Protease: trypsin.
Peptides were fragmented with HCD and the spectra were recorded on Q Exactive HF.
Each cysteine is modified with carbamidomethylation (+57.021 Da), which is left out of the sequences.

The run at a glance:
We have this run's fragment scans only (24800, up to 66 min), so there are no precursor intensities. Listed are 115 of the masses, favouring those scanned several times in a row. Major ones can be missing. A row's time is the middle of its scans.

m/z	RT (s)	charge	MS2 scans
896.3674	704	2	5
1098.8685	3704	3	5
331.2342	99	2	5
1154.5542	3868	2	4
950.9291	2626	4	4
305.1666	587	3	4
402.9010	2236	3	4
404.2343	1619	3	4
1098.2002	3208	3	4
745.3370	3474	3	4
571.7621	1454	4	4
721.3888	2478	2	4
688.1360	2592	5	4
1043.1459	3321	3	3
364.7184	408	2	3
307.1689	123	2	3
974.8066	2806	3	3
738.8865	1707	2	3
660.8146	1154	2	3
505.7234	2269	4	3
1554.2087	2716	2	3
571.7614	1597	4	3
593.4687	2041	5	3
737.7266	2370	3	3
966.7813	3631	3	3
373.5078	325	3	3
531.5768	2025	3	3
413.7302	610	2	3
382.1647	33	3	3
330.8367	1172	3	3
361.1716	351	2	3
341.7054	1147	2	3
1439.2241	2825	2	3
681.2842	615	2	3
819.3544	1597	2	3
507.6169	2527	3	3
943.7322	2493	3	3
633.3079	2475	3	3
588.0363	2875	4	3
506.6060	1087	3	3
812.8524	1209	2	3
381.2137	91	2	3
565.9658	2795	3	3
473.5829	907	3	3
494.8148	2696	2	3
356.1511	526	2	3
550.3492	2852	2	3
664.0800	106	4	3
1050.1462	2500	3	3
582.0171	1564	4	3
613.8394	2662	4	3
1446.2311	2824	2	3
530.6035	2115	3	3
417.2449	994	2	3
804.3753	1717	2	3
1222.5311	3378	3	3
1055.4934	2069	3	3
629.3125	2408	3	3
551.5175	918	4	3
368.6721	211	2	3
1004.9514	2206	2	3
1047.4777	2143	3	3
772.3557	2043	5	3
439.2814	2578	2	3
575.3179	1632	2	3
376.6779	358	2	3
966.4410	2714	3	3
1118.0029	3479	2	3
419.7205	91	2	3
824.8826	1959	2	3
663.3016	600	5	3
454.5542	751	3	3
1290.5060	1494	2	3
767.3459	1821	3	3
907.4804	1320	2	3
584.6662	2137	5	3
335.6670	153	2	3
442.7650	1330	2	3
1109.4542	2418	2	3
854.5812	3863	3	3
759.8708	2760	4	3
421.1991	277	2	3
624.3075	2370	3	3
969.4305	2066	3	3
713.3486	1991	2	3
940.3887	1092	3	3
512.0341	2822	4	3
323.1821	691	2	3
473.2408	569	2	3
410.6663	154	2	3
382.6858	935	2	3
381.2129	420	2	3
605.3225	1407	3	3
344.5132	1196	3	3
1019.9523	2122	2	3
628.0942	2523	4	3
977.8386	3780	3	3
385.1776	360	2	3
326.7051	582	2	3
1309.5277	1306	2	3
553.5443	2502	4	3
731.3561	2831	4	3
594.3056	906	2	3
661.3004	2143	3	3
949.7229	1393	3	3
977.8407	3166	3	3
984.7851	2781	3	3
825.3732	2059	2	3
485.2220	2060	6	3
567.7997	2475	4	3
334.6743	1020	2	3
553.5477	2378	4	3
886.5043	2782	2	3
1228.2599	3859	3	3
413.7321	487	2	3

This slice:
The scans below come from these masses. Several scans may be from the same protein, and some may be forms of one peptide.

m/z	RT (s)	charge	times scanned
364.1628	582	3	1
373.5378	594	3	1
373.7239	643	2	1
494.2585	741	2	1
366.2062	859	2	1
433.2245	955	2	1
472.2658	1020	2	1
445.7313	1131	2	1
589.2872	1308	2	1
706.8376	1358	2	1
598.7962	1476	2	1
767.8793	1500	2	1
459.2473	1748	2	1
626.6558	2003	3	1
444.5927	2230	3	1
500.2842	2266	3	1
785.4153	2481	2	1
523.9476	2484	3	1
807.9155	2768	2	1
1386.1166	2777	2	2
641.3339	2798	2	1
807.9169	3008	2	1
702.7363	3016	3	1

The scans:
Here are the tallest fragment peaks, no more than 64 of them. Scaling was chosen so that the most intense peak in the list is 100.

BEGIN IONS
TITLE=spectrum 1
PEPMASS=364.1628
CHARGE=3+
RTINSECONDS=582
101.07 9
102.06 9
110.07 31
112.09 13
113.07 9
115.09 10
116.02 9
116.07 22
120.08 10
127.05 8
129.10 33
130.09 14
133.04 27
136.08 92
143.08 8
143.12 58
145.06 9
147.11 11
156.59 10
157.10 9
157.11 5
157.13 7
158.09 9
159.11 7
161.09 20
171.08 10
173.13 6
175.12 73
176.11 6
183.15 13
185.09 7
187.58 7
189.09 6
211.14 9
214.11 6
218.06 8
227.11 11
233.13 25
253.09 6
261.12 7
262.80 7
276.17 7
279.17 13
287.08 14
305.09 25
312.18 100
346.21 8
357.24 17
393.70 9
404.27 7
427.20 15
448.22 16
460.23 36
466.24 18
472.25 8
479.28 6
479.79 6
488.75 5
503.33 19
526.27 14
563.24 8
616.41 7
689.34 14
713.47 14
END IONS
Putative IDs:
1) CGSPYVDHR	0.99
Annotated peaks: imm. H (110.07), imm. R-NH3 (112.09), internal-GS-H2O (127.05), a1 (133.04), imm. Y (136.08), internal-GS (145.06), y2^2 (156.59), internal-SP-CO (157.10), y1-H2O (157.11), y1-NH3 (158.09), y1 (175.12), internal-SP (185.09), y3^2 (214.11), b2 (218.06), internal-PY-CO (233.13), internal-DH (253.09), internal-PY (261.12), y6^3 (262.80), b3-H2O (287.08), b3 (305.09), y2 (312.18), y6^2 (393.70), y3 (427.20), y4 (526.27), y5 (689.34)

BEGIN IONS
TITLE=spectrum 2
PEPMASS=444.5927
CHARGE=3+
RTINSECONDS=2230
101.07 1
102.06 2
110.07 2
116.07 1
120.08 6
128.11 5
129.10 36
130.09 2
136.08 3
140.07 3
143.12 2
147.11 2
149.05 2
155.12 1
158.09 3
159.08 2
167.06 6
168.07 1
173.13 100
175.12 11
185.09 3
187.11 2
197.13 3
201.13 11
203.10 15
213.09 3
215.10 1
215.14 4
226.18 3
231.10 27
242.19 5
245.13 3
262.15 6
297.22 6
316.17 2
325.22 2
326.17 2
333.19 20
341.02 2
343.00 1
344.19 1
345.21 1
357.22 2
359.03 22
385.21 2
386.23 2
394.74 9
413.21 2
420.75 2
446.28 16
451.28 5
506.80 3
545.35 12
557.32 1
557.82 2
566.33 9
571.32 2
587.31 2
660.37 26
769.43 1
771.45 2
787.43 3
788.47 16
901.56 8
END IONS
Putative IDs:
1) SLTEIKDVLASR	0.90
Annotated peaks: imm. E (102.06), y1-NH3 (158.09), internal-AS (159.08), a2 (173.13), y1 (175.12), internal-DV-CO (187.11), internal-LT-H2O (197.13), b2 (201.13), internal-TE-CO (203.10), internal-TE-H2O (213.09), internal-DV (215.10), internal-LT (215.14), internal-TE (231.10), internal-IK (242.19), y2-NH3 (245.13), y2 (262.15), y3-NH3 (316.17), internal-LTE-H2O (326.17), y3 (333.19), internal-LTE (344.19), internal-IKD (357.22), b7-H2O^2 (385.21), y7-NH3^2 (386.23), y7^2 (394.74), b4-H2O (413.21), y4 (446.28), y8^2 (451.28), y9-H2O^2 (506.80), y5 (545.35), y10-H2O^2 (557.32), y10-H2O^2 13C (557.82), y10^2 (566.33), y6 (660.37), y7-NH3 (771.45), b7 (787.43), y7 (788.47), y8 (901.56)

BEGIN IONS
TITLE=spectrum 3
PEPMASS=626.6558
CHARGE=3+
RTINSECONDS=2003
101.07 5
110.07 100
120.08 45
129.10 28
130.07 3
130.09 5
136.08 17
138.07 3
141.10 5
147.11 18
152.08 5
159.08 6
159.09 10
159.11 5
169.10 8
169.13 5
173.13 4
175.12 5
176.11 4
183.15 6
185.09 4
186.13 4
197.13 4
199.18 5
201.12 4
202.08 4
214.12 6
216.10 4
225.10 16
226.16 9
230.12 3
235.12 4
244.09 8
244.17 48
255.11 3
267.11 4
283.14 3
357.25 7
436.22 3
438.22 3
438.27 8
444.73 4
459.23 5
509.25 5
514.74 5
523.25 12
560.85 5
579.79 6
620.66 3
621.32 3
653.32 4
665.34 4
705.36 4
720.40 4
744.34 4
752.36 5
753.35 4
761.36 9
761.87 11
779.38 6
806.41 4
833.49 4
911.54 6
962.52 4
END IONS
Putative IDs:
1) HSVNINNHELFTDLPK	0.99
Annotated peaks: imm. H (110.07), imm. F (120.08), y1-H2O (129.10), y1-NH3 (130.09), y1 (147.11), internal-VN-CO (186.13), internal-VN (214.12), b2 (225.10), y2-H2O (226.16), y2 (244.17), internal-HE (267.11), y3 (357.25), b4 (438.22), b9-NH3^2 (514.74), b9^2 (523.25), b10^2 (579.79), p-H2O^3 (620.66), b11^2 (653.32), b6 (665.34), y6 (720.40), b13-H2O^2 (752.36), b13^2 (761.36), b13^2 13C (761.87), b7 (779.38), y7 (833.49), y8 (962.52)

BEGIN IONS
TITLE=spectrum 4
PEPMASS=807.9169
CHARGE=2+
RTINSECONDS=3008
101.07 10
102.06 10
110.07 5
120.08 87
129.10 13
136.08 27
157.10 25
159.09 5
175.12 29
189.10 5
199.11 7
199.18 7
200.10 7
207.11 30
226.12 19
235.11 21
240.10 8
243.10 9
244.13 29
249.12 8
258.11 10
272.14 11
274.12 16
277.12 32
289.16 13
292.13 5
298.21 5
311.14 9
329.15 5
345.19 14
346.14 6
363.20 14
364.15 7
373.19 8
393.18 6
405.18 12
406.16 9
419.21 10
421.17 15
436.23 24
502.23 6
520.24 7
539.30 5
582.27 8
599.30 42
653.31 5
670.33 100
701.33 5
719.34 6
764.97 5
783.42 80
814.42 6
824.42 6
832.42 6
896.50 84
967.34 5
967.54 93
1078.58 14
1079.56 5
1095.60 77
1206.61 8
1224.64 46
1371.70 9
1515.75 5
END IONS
Putative IDs:
1) VGSFEQALIAYFNR	0.99
Annotated peaks: imm. Q (101.07), imm. E (102.06), imm. F (120.08), a2 (129.10), imm. Y (136.08), b2 (157.10), y1 (175.12), internal-QA (200.10), internal-SF-CO (207.11), b3-H2O (226.12), internal-SF (235.11), internal-EQ-H2O (240.10), b3 (244.13), internal-FE-CO (249.12), internal-EQ (258.11), y2-NH3 (272.14), internal-GSF-H2O (274.12), internal-FE (277.12), y2 (289.16), internal-GSF (292.13), internal-ALI (298.21), internal-EQA-H2O (311.14), internal-EQA (329.15), internal-SFE-H2O (346.14), internal-SFE (364.15), b4-H2O (373.19), internal-FEQ (405.18), y3-NH3 (419.21), internal-GSFE (421.17), y3 (436.23), b5-H2O (502.23), b5 (520.24), y4-NH3 (582.27), y4 (599.30), y5-NH3 (653.31), y5 (670.33), b7-H2O (701.33), b7 (719.34), y6 (783.42), b8-H2O (814.42), b8 (832.42), y7 (896.50), y8 (967.54), y9-NH3 (1078.58), y9 (1095.60), y10 (1224.64), y11 (1371.70), y13 (1515.75)

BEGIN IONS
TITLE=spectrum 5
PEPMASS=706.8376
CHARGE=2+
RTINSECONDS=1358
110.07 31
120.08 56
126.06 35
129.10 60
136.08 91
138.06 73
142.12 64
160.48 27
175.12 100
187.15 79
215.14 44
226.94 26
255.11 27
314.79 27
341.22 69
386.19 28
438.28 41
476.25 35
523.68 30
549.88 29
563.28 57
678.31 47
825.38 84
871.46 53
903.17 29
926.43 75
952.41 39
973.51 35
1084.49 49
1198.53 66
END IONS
Putative IDs:
1) LTNGTTFDSSVDR	0.99
Annotated peaks: imm. F (120.08), y1 (175.12), a2 (187.15), b2 (215.14), y4 (476.25), y5 (563.28), y6 (678.31), y7 (825.38), y8 (926.43), y10 (1084.49), y11 (1198.53)

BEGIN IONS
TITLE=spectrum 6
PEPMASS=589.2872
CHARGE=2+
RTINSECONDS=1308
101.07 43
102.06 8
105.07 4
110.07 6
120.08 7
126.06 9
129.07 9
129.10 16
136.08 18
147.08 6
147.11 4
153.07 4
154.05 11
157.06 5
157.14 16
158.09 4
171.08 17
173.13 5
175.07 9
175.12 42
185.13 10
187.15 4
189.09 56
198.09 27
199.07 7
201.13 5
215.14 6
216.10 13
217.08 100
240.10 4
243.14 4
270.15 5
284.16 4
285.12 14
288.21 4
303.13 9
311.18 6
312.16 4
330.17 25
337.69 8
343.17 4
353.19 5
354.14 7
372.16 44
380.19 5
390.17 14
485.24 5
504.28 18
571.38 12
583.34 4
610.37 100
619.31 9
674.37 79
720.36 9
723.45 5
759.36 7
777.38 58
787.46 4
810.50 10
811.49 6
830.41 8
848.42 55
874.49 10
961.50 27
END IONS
Putative IDs:
1) SELAGTDTLDR	0.99
Annotated peaks: internal-AG-CO (101.07), imm. E (102.06), internal-AG (129.07), internal-LA-CO (157.14), y1-NH3 (158.09), y1 (175.12), internal-LA (185.13), internal-TL-CO (187.15), a2 (189.09), b2-H2O (199.07), internal-TL (215.14), b2 (217.08), internal-EL (243.14), b3-H2O (312.16), b3 (330.17), y7-H2O^2 (380.19), y4 (504.28), y5 (619.31), y6 (720.36), y7-H2O (759.36), y7 (777.38), y8-H2O (830.41), y8 (848.42), y9 (961.50)

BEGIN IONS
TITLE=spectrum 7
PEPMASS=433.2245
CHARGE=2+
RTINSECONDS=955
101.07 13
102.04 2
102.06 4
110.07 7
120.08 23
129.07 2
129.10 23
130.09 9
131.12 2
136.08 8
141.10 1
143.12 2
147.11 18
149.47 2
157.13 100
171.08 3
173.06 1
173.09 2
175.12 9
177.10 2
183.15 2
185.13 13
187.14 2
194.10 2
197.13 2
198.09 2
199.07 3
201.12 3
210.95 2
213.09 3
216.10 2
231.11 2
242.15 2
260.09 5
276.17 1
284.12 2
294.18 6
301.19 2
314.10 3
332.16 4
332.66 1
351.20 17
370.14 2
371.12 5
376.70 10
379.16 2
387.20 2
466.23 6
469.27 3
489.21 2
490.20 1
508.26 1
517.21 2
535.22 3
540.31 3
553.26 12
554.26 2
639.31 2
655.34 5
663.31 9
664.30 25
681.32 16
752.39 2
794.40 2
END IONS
Putative IDs:
1) AIQSDGFK	0.99
Annotated peaks: imm. Q (101.07), imm. F (120.08), y1-H2O (129.10), y1-NH3 (130.09), y1 (147.11), a2 (157.13), internal-DG (173.06), b2 (185.13), internal-QS-H2O (198.09), internal-QS (216.10), internal-IQ (242.15), internal-SDG (260.09), y2-H2O (276.17), y2 (294.18), y6-H2O^2 (332.16), y6-NH3^2 (332.66), y3 (351.20), y4 (466.23), y5 (553.26), b6-H2O (554.26), y6-H2O (663.31), y6-NH3 (664.30), y6 (681.32), y7 (794.40)

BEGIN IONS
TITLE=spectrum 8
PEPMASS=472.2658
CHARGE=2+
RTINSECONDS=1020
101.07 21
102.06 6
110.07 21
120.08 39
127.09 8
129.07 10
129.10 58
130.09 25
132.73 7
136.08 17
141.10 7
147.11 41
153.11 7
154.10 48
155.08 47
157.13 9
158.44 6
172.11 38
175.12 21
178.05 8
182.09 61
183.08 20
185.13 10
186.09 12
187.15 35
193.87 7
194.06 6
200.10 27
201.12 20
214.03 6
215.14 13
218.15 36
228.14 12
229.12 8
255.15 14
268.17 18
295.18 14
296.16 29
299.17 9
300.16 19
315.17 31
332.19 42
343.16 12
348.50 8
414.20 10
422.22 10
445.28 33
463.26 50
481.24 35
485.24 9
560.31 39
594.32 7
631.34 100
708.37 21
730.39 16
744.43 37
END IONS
Putative IDs:
1) QAIADINAK	0.99
Annotated peaks: a1 (101.07), y1-H2O (129.10), y1-NH3 (130.09), y1 (147.11), internal-AI-CO (157.13), a2 (172.11), b2-H2O (182.09), b2-NH3 (183.08), internal-AI (185.13), internal-NA (186.09), b2 (200.10), y2-NH3 (201.12), y2 (218.15), internal-IN (228.14), internal-DI (229.12), b3-H2O (295.18), b3-NH3 (296.16), internal-INA (299.17), internal-IAD (300.16), y3-NH3 (315.17), y3 (332.19), internal-DIN (343.16), internal-ADIN (414.20), y4 (445.28), p-H2O^2 (463.26), b5-H2O (481.24), y5 (560.31), b6-H2O (594.32), y6 (631.34), b7-H2O (708.37), y7 (744.43)

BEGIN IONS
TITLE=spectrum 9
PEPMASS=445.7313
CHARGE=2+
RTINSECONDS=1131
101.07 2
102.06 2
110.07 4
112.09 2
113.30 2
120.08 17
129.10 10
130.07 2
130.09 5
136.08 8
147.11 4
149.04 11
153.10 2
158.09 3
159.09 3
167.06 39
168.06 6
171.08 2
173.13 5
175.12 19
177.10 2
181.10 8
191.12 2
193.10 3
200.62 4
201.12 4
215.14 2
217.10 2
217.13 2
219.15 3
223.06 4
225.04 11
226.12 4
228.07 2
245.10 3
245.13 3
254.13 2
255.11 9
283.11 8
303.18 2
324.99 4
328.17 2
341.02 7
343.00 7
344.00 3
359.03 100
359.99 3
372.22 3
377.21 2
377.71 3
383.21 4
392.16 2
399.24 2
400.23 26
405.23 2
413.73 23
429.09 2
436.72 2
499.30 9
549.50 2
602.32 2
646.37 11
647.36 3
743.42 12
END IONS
Putative IDs:
1) M(+15.99)PFVPQR	0.99
Annotated peaks: imm. Q (101.07), imm. R-NH3 (112.09), imm. F (120.08), y1-NH3 (158.09), y1 (175.12), b2-CH4SO (181.10), a2 (217.10), b2 (245.10), y2 (303.18), b3-CH4SO (328.17), y6^2 (372.22), y3-NH3 (383.21), b3 (392.16), y3 (400.23), p-CH4SO^2 (413.73), y4 (499.30), y5 (646.37), y6 (743.42)

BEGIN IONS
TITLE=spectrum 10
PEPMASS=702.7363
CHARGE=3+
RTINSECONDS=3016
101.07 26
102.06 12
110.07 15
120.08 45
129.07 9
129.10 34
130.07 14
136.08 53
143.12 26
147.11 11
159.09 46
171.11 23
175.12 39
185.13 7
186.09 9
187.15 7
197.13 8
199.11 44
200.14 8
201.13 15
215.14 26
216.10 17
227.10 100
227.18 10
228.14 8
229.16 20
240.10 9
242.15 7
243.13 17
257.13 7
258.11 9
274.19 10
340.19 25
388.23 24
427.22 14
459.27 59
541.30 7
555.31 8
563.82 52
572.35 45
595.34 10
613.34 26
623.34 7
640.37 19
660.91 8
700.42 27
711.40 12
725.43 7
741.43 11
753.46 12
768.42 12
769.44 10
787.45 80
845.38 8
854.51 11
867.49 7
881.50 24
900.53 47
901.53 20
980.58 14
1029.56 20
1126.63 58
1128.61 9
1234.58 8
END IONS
Putative IDs:
1) VGIEQLIAGVPELSQIANVR	0.99
Annotated peaks: imm. Q (101.07), imm. E (102.06), internal-AG (129.07), a2 (129.10), internal-GI-CO (143.12), internal-GI (171.11), y1 (175.12), internal-IA (185.13), internal-AN (186.09), internal-VP (197.13), internal-PE-CO (199.11), internal-LS (201.13), internal-IE-CO (215.14), internal-SQ (216.10), internal-PE (227.10), internal-LI (227.18), internal-AGV (228.14), internal-EQ-H2O (240.10), internal-QL (242.15), internal-IE (243.13), internal-EQ (258.11), y2 (274.19), internal-PEL (340.19), y3 (388.23), internal-PELS (427.22), y4 (459.27), y10-NH3^2 (555.31), y10^2 (563.82), y5 (572.35), b6-NH3 (623.34), b6 (640.37), y6 (700.42), b7 (753.46), y7-H2O (769.44), y7 (787.45), b9 (881.50), y8 (900.53), b10 (980.58), y9 (1029.56), y10 (1126.63)

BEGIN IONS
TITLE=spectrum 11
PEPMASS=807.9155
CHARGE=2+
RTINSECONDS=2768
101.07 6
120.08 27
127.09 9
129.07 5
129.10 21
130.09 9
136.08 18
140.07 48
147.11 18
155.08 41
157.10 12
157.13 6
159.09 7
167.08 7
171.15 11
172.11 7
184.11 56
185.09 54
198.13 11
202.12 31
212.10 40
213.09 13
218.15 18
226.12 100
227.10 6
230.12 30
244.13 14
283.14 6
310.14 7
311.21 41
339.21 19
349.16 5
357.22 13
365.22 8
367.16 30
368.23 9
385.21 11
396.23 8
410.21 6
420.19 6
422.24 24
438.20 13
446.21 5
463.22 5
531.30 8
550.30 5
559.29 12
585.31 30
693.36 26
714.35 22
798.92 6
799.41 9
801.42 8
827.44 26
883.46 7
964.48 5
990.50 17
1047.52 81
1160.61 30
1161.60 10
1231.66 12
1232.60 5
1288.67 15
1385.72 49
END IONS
Putative IDs:
1) QTPGAIGYIEYGFAK	0.99
Annotated peaks: a1 (101.07), imm. F (120.08), internal-PG-CO (127.09), internal-GA (129.07), y1-H2O (129.10), y1-NH3 (130.09), imm. Y (136.08), y1 (147.11), internal-PG (155.08), a2 (202.12), b2-H2O (212.10), b2-NH3 (213.09), y2 (218.15), internal-PGA (226.12), b2 (230.12), b3-NH3 (310.14), internal-PGAI (339.21), y3 (365.22), b4-NH3 (367.16), internal-PGAIG (396.23), y4 (422.24), b5-NH3 (438.20), internal-GYIE (463.22), b6-H2O (550.30), internal-PGAIGY (559.29), y5 (585.31), y13^2 (693.36), y6 (714.35), p-H2O^2 (798.92), p-H2O^2 13C (799.41), y7 (827.44), y8 (990.50), y9 (1047.52), y10 (1160.61), b12-H2O (1232.60), y12 (1288.67), y13 (1385.72)

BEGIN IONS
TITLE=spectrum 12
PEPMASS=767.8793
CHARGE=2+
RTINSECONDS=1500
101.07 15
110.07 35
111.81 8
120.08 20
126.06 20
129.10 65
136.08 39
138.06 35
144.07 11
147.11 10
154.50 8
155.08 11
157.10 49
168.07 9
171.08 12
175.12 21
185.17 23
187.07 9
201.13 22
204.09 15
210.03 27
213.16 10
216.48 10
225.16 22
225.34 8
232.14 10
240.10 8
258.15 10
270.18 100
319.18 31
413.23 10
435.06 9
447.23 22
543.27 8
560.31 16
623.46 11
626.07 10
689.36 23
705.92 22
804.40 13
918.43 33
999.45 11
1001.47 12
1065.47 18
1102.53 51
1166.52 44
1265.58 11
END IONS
Putative IDs:
1) GVLVTM(+15.99)NDEIQSGR	0.99
Annotated peaks: imm. Q (101.07), a2 (129.10), b2 (157.10), y1 (175.12), internal-VL-CO (185.17), internal-VT (201.13), internal-VL (213.16), y2 (232.14), b3 (270.18), y3 (319.18), y4 (447.23), y5 (560.31), y6 (689.36), y7 (804.40), y8 (918.43), y9-CH4SO (1001.47), y9 (1065.47), y10-CH4SO (1102.53), y10 (1166.52), y11 (1265.58)

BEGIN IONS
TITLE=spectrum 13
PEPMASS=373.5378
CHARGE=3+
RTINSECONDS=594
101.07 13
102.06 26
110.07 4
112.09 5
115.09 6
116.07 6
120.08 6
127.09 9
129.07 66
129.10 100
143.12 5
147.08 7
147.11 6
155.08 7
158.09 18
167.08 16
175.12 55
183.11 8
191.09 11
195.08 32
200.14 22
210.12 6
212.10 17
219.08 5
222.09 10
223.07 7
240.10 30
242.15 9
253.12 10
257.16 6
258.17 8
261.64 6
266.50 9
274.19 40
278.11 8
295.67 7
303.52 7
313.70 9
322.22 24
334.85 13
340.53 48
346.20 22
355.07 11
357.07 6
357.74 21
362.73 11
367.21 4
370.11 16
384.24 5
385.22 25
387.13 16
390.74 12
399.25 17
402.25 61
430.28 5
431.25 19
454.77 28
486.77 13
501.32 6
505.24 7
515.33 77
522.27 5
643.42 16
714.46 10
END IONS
Putative IDs:
1) QQKTRSDVR at M+1	0.60
2) QQ(+0.98)KTRSDVR	0.20
3) Q(+0.98)QKTRSDVR	0.05
The extra dalton could be deamidation or an isotope peak.
Annotated peaks (top candidate): a1 (101.07), imm. R-NH3 (112.09), y1-NH3 (158.09), y1 (175.12), b2-NH3 (240.10), y2-NH3 (257.16), y2 (274.19), b3 (385.22), y7^2 (431.25)

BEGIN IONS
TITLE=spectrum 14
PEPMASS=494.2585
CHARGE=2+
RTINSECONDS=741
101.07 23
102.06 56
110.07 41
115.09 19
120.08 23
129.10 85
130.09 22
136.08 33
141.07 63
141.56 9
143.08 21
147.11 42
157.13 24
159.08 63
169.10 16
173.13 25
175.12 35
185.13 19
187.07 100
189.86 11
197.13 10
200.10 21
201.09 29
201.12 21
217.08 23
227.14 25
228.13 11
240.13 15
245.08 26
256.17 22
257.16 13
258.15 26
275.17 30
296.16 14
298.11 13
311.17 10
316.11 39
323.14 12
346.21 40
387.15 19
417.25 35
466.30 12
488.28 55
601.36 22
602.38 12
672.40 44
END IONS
Putative IDs:
1) ADEALAAAQK	0.99
Annotated peaks: imm. Q (101.07), imm. E (102.06), internal-AA-CO (115.09), y1-H2O (129.10), y1-NH3 (130.09), internal-AA (143.08), y1 (147.11), internal-AL-CO (157.13), a2 (159.08), internal-AL (185.13), b2 (187.07), internal-AQ (200.10), internal-EA (201.09), internal-DE-CO (217.08), internal-DE (245.08), internal-ALA (256.17), y2-H2O (257.16), y2-NH3 (258.15), y2 (275.17), b3-H2O (298.11), b3 (316.11), y3 (346.21), b4 (387.15), y4 (417.25), y5 (488.28), y6 (601.36), y7 (672.40)

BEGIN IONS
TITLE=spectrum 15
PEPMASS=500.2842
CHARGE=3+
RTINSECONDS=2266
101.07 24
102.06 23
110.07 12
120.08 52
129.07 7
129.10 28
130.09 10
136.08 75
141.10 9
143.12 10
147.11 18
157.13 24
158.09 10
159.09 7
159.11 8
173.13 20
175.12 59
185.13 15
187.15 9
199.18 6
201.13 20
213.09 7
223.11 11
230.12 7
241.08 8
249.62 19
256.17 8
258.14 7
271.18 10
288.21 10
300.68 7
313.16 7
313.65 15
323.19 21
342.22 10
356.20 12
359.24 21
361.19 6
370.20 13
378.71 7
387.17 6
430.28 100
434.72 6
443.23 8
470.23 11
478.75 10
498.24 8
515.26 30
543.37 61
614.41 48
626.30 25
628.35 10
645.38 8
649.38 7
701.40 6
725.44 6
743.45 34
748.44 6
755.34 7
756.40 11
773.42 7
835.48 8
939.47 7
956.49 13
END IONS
Putative IDs:
1) KRDDLQEAIAALR	0.99
Annotated peaks: imm. Q (101.07), imm. E (102.06), internal-AI-CO (157.13), y1-NH3 (158.09), y1 (175.12), internal-AI (185.13), b4-NH3^2 (249.62), internal-AIA (256.17), b4^2 (258.14), y2-NH3 (271.18), y2 (288.21), y3-NH3 (342.22), y3 (359.24), b6-NH3^2 (370.20), b6^2 (378.71), internal-RDD (387.17), y4 (430.28), b7-NH3^2 (434.72), b7^2 (443.23), b8-NH3^2 (470.23), b8^2 (478.75), b4-NH3 (498.24), b4 (515.26), y5 (543.37), y6 (614.41), b5 (628.35), y7-H2O (725.44), y7 (743.45), b8-NH3 (939.47), b8 (956.49)

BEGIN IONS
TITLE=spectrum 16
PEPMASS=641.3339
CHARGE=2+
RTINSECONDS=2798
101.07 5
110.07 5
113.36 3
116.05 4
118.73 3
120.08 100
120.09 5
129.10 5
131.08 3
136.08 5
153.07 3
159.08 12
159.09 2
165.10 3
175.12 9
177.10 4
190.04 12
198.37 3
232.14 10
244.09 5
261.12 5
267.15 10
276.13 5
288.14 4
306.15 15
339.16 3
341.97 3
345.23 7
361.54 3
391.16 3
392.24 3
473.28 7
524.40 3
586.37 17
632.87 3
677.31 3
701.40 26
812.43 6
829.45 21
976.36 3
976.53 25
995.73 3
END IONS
Putative IDs:
1) TGFFQDIQLGR	0.99
Annotated peaks: imm. Q (101.07), imm. F (120.08), a2 (131.08), b2 (159.08), y1 (175.12), y2 (232.14), internal-QD (244.09), internal-FQ (276.13), b3-H2O (288.14), b3 (306.15), y3 (345.23), internal-FQD (391.16), y4 (473.28), y5 (586.37), y6 (701.40), y7-NH3 (812.43), y7 (829.45), y8 (976.53)

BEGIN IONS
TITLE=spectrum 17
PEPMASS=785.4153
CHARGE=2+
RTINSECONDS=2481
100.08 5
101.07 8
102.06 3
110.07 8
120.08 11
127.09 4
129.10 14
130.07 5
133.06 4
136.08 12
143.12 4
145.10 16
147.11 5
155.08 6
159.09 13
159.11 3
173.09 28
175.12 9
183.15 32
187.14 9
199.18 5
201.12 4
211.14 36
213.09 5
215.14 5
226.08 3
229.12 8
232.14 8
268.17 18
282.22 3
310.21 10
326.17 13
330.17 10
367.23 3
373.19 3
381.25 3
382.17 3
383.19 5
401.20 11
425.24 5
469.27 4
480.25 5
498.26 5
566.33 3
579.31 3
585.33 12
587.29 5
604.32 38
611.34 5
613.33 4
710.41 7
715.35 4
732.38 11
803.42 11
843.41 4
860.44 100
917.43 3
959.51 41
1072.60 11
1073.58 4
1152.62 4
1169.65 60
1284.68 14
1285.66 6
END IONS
Putative IDs:
1) ATIDPLVGAQPFQGR	0.90
Annotated peaks: imm. Q (101.07), imm. F (120.08), a2 (145.10), b2-H2O (155.08), b2 (173.09), y1 (175.12), internal-PL-CO (183.15), internal-TI-CO (187.14), internal-ID-CO (201.12), internal-PL (211.14), internal-DP (213.09), internal-TI (215.14), internal-ID (229.12), y2 (232.14), b3-H2O (268.17), internal-PLV (310.21), internal-IDP (326.17), internal-TID (330.17), internal-PLVG (367.23), internal-QPF (373.19), b4-H2O (383.19), b4 (401.20), internal-DPLV (425.24), b5 (498.26), internal-PLVGAQ (566.33), y11^2 (585.33), y5-NH3 (587.29), y5 (604.32), b6 (611.34), b7 (710.41), y6-NH3 (715.35), y6 (732.38), y7 (803.42), y8-NH3 (843.41), y8 (860.44), y9 (959.51), y10 (1072.60), y11-NH3 (1152.62), y11 (1169.65), y12 (1284.68)

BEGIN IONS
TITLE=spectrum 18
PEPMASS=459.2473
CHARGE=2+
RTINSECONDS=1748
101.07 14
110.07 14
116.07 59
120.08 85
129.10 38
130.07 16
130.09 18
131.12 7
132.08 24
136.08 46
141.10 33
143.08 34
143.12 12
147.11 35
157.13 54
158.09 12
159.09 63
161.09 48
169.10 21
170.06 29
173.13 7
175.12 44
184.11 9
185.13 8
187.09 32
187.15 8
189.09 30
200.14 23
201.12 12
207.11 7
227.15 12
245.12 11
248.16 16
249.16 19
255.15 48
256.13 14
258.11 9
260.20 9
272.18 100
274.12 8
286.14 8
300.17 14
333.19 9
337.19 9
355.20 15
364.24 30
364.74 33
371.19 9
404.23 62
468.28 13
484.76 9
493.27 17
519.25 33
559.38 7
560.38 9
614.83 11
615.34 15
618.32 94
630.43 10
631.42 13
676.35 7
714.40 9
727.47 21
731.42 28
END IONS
Putative IDs:
1) WIVDAASR	0.99
Annotated peaks: y1-NH3 (158.09), imm. W (159.09), y1 (175.12), y2-NH3 (245.12), internal-DAA (258.11), a2 (272.18), internal-VDA (286.14), b2 (300.17), y3 (333.19), y4 (404.23), y5 (519.25), y6 (618.32), y7 (731.42)

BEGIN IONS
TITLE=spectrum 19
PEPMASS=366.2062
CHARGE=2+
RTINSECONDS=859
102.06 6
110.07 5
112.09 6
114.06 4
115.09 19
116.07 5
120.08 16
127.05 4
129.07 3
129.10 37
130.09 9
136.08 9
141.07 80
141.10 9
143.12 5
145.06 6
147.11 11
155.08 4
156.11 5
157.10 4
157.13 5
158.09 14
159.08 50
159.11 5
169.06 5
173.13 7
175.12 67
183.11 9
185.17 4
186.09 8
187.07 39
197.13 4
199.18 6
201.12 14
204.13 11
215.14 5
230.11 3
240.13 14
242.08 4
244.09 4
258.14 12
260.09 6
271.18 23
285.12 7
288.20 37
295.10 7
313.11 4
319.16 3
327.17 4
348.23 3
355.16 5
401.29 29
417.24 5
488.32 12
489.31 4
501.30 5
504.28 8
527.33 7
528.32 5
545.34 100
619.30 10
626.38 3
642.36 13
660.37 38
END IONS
Putative IDs:
1) ADGSIIR	0.99
Annotated peaks: imm. R-NH3 (112.09), internal-GS-H2O (127.05), internal-GS (145.06), y1-NH3 (158.09), a2 (159.08), b2-H2O (169.06), internal-SI-CO (173.13), y1 (175.12), internal-SI-H2O (183.11), b2 (187.07), internal-SI (201.12), internal-GSI-H2O (240.13), internal-DGS-H2O (242.08), b3 (244.09), internal-GSI (258.14), internal-DGS (260.09), y2-NH3 (271.18), y2 (288.20), b4-H2O (313.11), y3 (401.29), y4 (488.32), y5-H2O (527.33), y5 (545.34), y6-H2O (642.36), y6 (660.37)

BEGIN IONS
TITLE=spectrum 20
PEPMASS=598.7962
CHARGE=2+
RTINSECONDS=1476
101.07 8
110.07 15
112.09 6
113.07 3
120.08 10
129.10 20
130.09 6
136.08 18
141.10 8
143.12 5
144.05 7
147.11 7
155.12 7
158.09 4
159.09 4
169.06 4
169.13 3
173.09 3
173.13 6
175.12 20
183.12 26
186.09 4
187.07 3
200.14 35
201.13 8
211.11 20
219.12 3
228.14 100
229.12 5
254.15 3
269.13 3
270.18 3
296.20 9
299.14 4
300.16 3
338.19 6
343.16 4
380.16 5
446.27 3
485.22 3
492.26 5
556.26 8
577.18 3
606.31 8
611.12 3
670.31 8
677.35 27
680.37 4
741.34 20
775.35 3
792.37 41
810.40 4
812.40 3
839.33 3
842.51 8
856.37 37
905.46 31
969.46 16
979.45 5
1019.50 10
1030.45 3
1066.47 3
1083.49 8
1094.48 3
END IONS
Putative IDs:
1) INIDANAM(+15.99)YR	0.90
Annotated peaks: imm. R-NH3 (112.09), imm. Y (136.08), y1-NH3 (158.09), y1 (175.12), internal-AN (186.09), internal-DA (187.07), a2 (200.14), internal-ID-CO (201.13), b2-NH3 (211.11), b2 (228.14), internal-ID (229.12), internal-IDA (300.16), y2 (338.19), internal-NID (343.16), y3 (485.22), y4-CH4SO (492.26), y4 (556.26), y5-CH4SO (606.31), y5 (670.31), y6-CH4SO (677.35), y6 (741.34), y7-CH4SO (792.37), y7 (856.37), y8-CH4SO (905.46), y8 (969.46), y9-CH4SO (1019.50), y9-NH3 (1066.47), y9 (1083.49)

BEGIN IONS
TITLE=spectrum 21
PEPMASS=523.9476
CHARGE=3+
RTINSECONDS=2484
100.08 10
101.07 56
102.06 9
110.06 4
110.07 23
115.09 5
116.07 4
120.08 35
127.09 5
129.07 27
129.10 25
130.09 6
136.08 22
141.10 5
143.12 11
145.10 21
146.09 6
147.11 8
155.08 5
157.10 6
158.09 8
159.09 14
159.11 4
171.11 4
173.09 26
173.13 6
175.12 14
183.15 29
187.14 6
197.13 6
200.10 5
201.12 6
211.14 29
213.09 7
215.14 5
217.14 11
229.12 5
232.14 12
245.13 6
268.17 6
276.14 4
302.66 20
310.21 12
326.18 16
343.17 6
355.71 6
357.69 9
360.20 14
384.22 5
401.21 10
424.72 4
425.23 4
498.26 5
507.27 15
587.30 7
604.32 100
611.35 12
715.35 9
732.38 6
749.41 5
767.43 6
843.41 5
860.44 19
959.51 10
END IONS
Same neutral mass as scan 17, in a different charge state and at about the same time. Shared peaks include that scan's b5, b6, y1, y2, y5, y6, y8 and y9.
Putative IDs:
1) ATIDPLVGAQPFQGR	0.90
Annotated peaks: imm. Q (101.07), imm. F (120.08), internal-GA (129.07), internal-VG-CO (129.10), a2 (145.10), b2-H2O (155.08), internal-VG (157.10), y1-NH3 (158.09), b2 (173.09), y1 (175.12), internal-PL-CO (183.15), internal-TI-CO (187.14), internal-TI-H2O (197.13), internal-AQ (200.10), internal-ID-CO (201.12), internal-PL (211.14), internal-DP (213.09), internal-TI (215.14), internal-PF-CO (217.14), internal-ID (229.12), y2 (232.14), internal-PF (245.13), b3-H2O (268.17), internal-FQ (276.14), y5^2 (302.66), internal-PLV (310.21), y3-NH3 (343.17), y3 (360.20), b4 (401.21), b5 (498.26), y4 (507.27), y5-NH3 (587.30), y5 (604.32), b6 (611.35), y6-NH3 (715.35), y6 (732.38), b8-H2O (749.41), b8 (767.43), y8-NH3 (843.41), y8 (860.44), y9 (959.51)

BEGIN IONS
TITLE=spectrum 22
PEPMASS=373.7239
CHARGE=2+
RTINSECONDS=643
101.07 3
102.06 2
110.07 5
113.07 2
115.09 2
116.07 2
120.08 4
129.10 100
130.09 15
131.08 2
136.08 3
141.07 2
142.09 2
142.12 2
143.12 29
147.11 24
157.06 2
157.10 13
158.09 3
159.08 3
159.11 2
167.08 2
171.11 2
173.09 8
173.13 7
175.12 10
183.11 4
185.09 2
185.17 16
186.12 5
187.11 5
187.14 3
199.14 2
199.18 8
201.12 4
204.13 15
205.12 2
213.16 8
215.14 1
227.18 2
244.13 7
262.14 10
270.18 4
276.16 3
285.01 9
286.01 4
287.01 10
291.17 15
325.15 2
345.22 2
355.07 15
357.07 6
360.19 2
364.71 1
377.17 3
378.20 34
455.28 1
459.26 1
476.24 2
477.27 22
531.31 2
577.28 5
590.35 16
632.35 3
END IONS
Putative IDs:
1) GVIVSSGK	0.99
Annotated peaks: a2 (129.10), y1-NH3 (130.09), y1 (147.11), b2 (157.10), internal-VI-CO (185.17), y2-H2O (186.12), y2-NH3 (187.11), y2 (204.13), internal-VI (213.16), b3 (270.18), y3 (291.17), y4-H2O (360.19), y4 (378.20), y5-H2O (459.26), y5 (477.27), y6 (590.35)

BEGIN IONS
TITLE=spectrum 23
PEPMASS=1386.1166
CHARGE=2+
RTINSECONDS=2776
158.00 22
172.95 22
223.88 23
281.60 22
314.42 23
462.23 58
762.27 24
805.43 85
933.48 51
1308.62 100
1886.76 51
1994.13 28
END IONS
Putative IDs:
1) TDANAADLLTSDCDPYDQPFVTGER	0.60
Annotated peaks: y4 (462.23), y7 (805.43), y8 (933.48), y11 (1308.62), y16 (1886.76)

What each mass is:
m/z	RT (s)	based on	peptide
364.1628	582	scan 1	CGSPYVDHR
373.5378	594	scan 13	QQKTRSDVR at M+1 (uncertain)
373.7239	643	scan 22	GVIVSSGK
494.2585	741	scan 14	ADEALAAAQK
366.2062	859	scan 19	ADGSIIR
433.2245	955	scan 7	AIQSDGFK
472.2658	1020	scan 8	QAIADINAK
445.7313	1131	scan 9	M(+15.99)PFVPQR
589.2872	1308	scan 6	SELAGTDTLDR
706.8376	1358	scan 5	LTNGTTFDSSVDR
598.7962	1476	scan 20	INIDANAM(+15.99)YR
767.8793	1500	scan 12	GVLVTM(+15.99)NDEIQSGR
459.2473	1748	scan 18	WIVDAASR
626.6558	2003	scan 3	HSVNINNHELFTDLPK
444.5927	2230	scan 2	SLTEIKDVLASR
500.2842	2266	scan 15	KRDDLQEAIAALR
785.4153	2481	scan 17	ATIDPLVGAQPFQGR
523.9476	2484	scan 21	ATIDPLVGAQPFQGR
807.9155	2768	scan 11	QTPGAIGYIEYGFAK
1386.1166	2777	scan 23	TDANAADLLTSDCDPYDQPFVTGER (uncertain)
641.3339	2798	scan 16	TGFFQDIQLGR
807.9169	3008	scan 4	VGSFEQALIAYFNR
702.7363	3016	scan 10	VGIEQLIAGVPELSQIANVR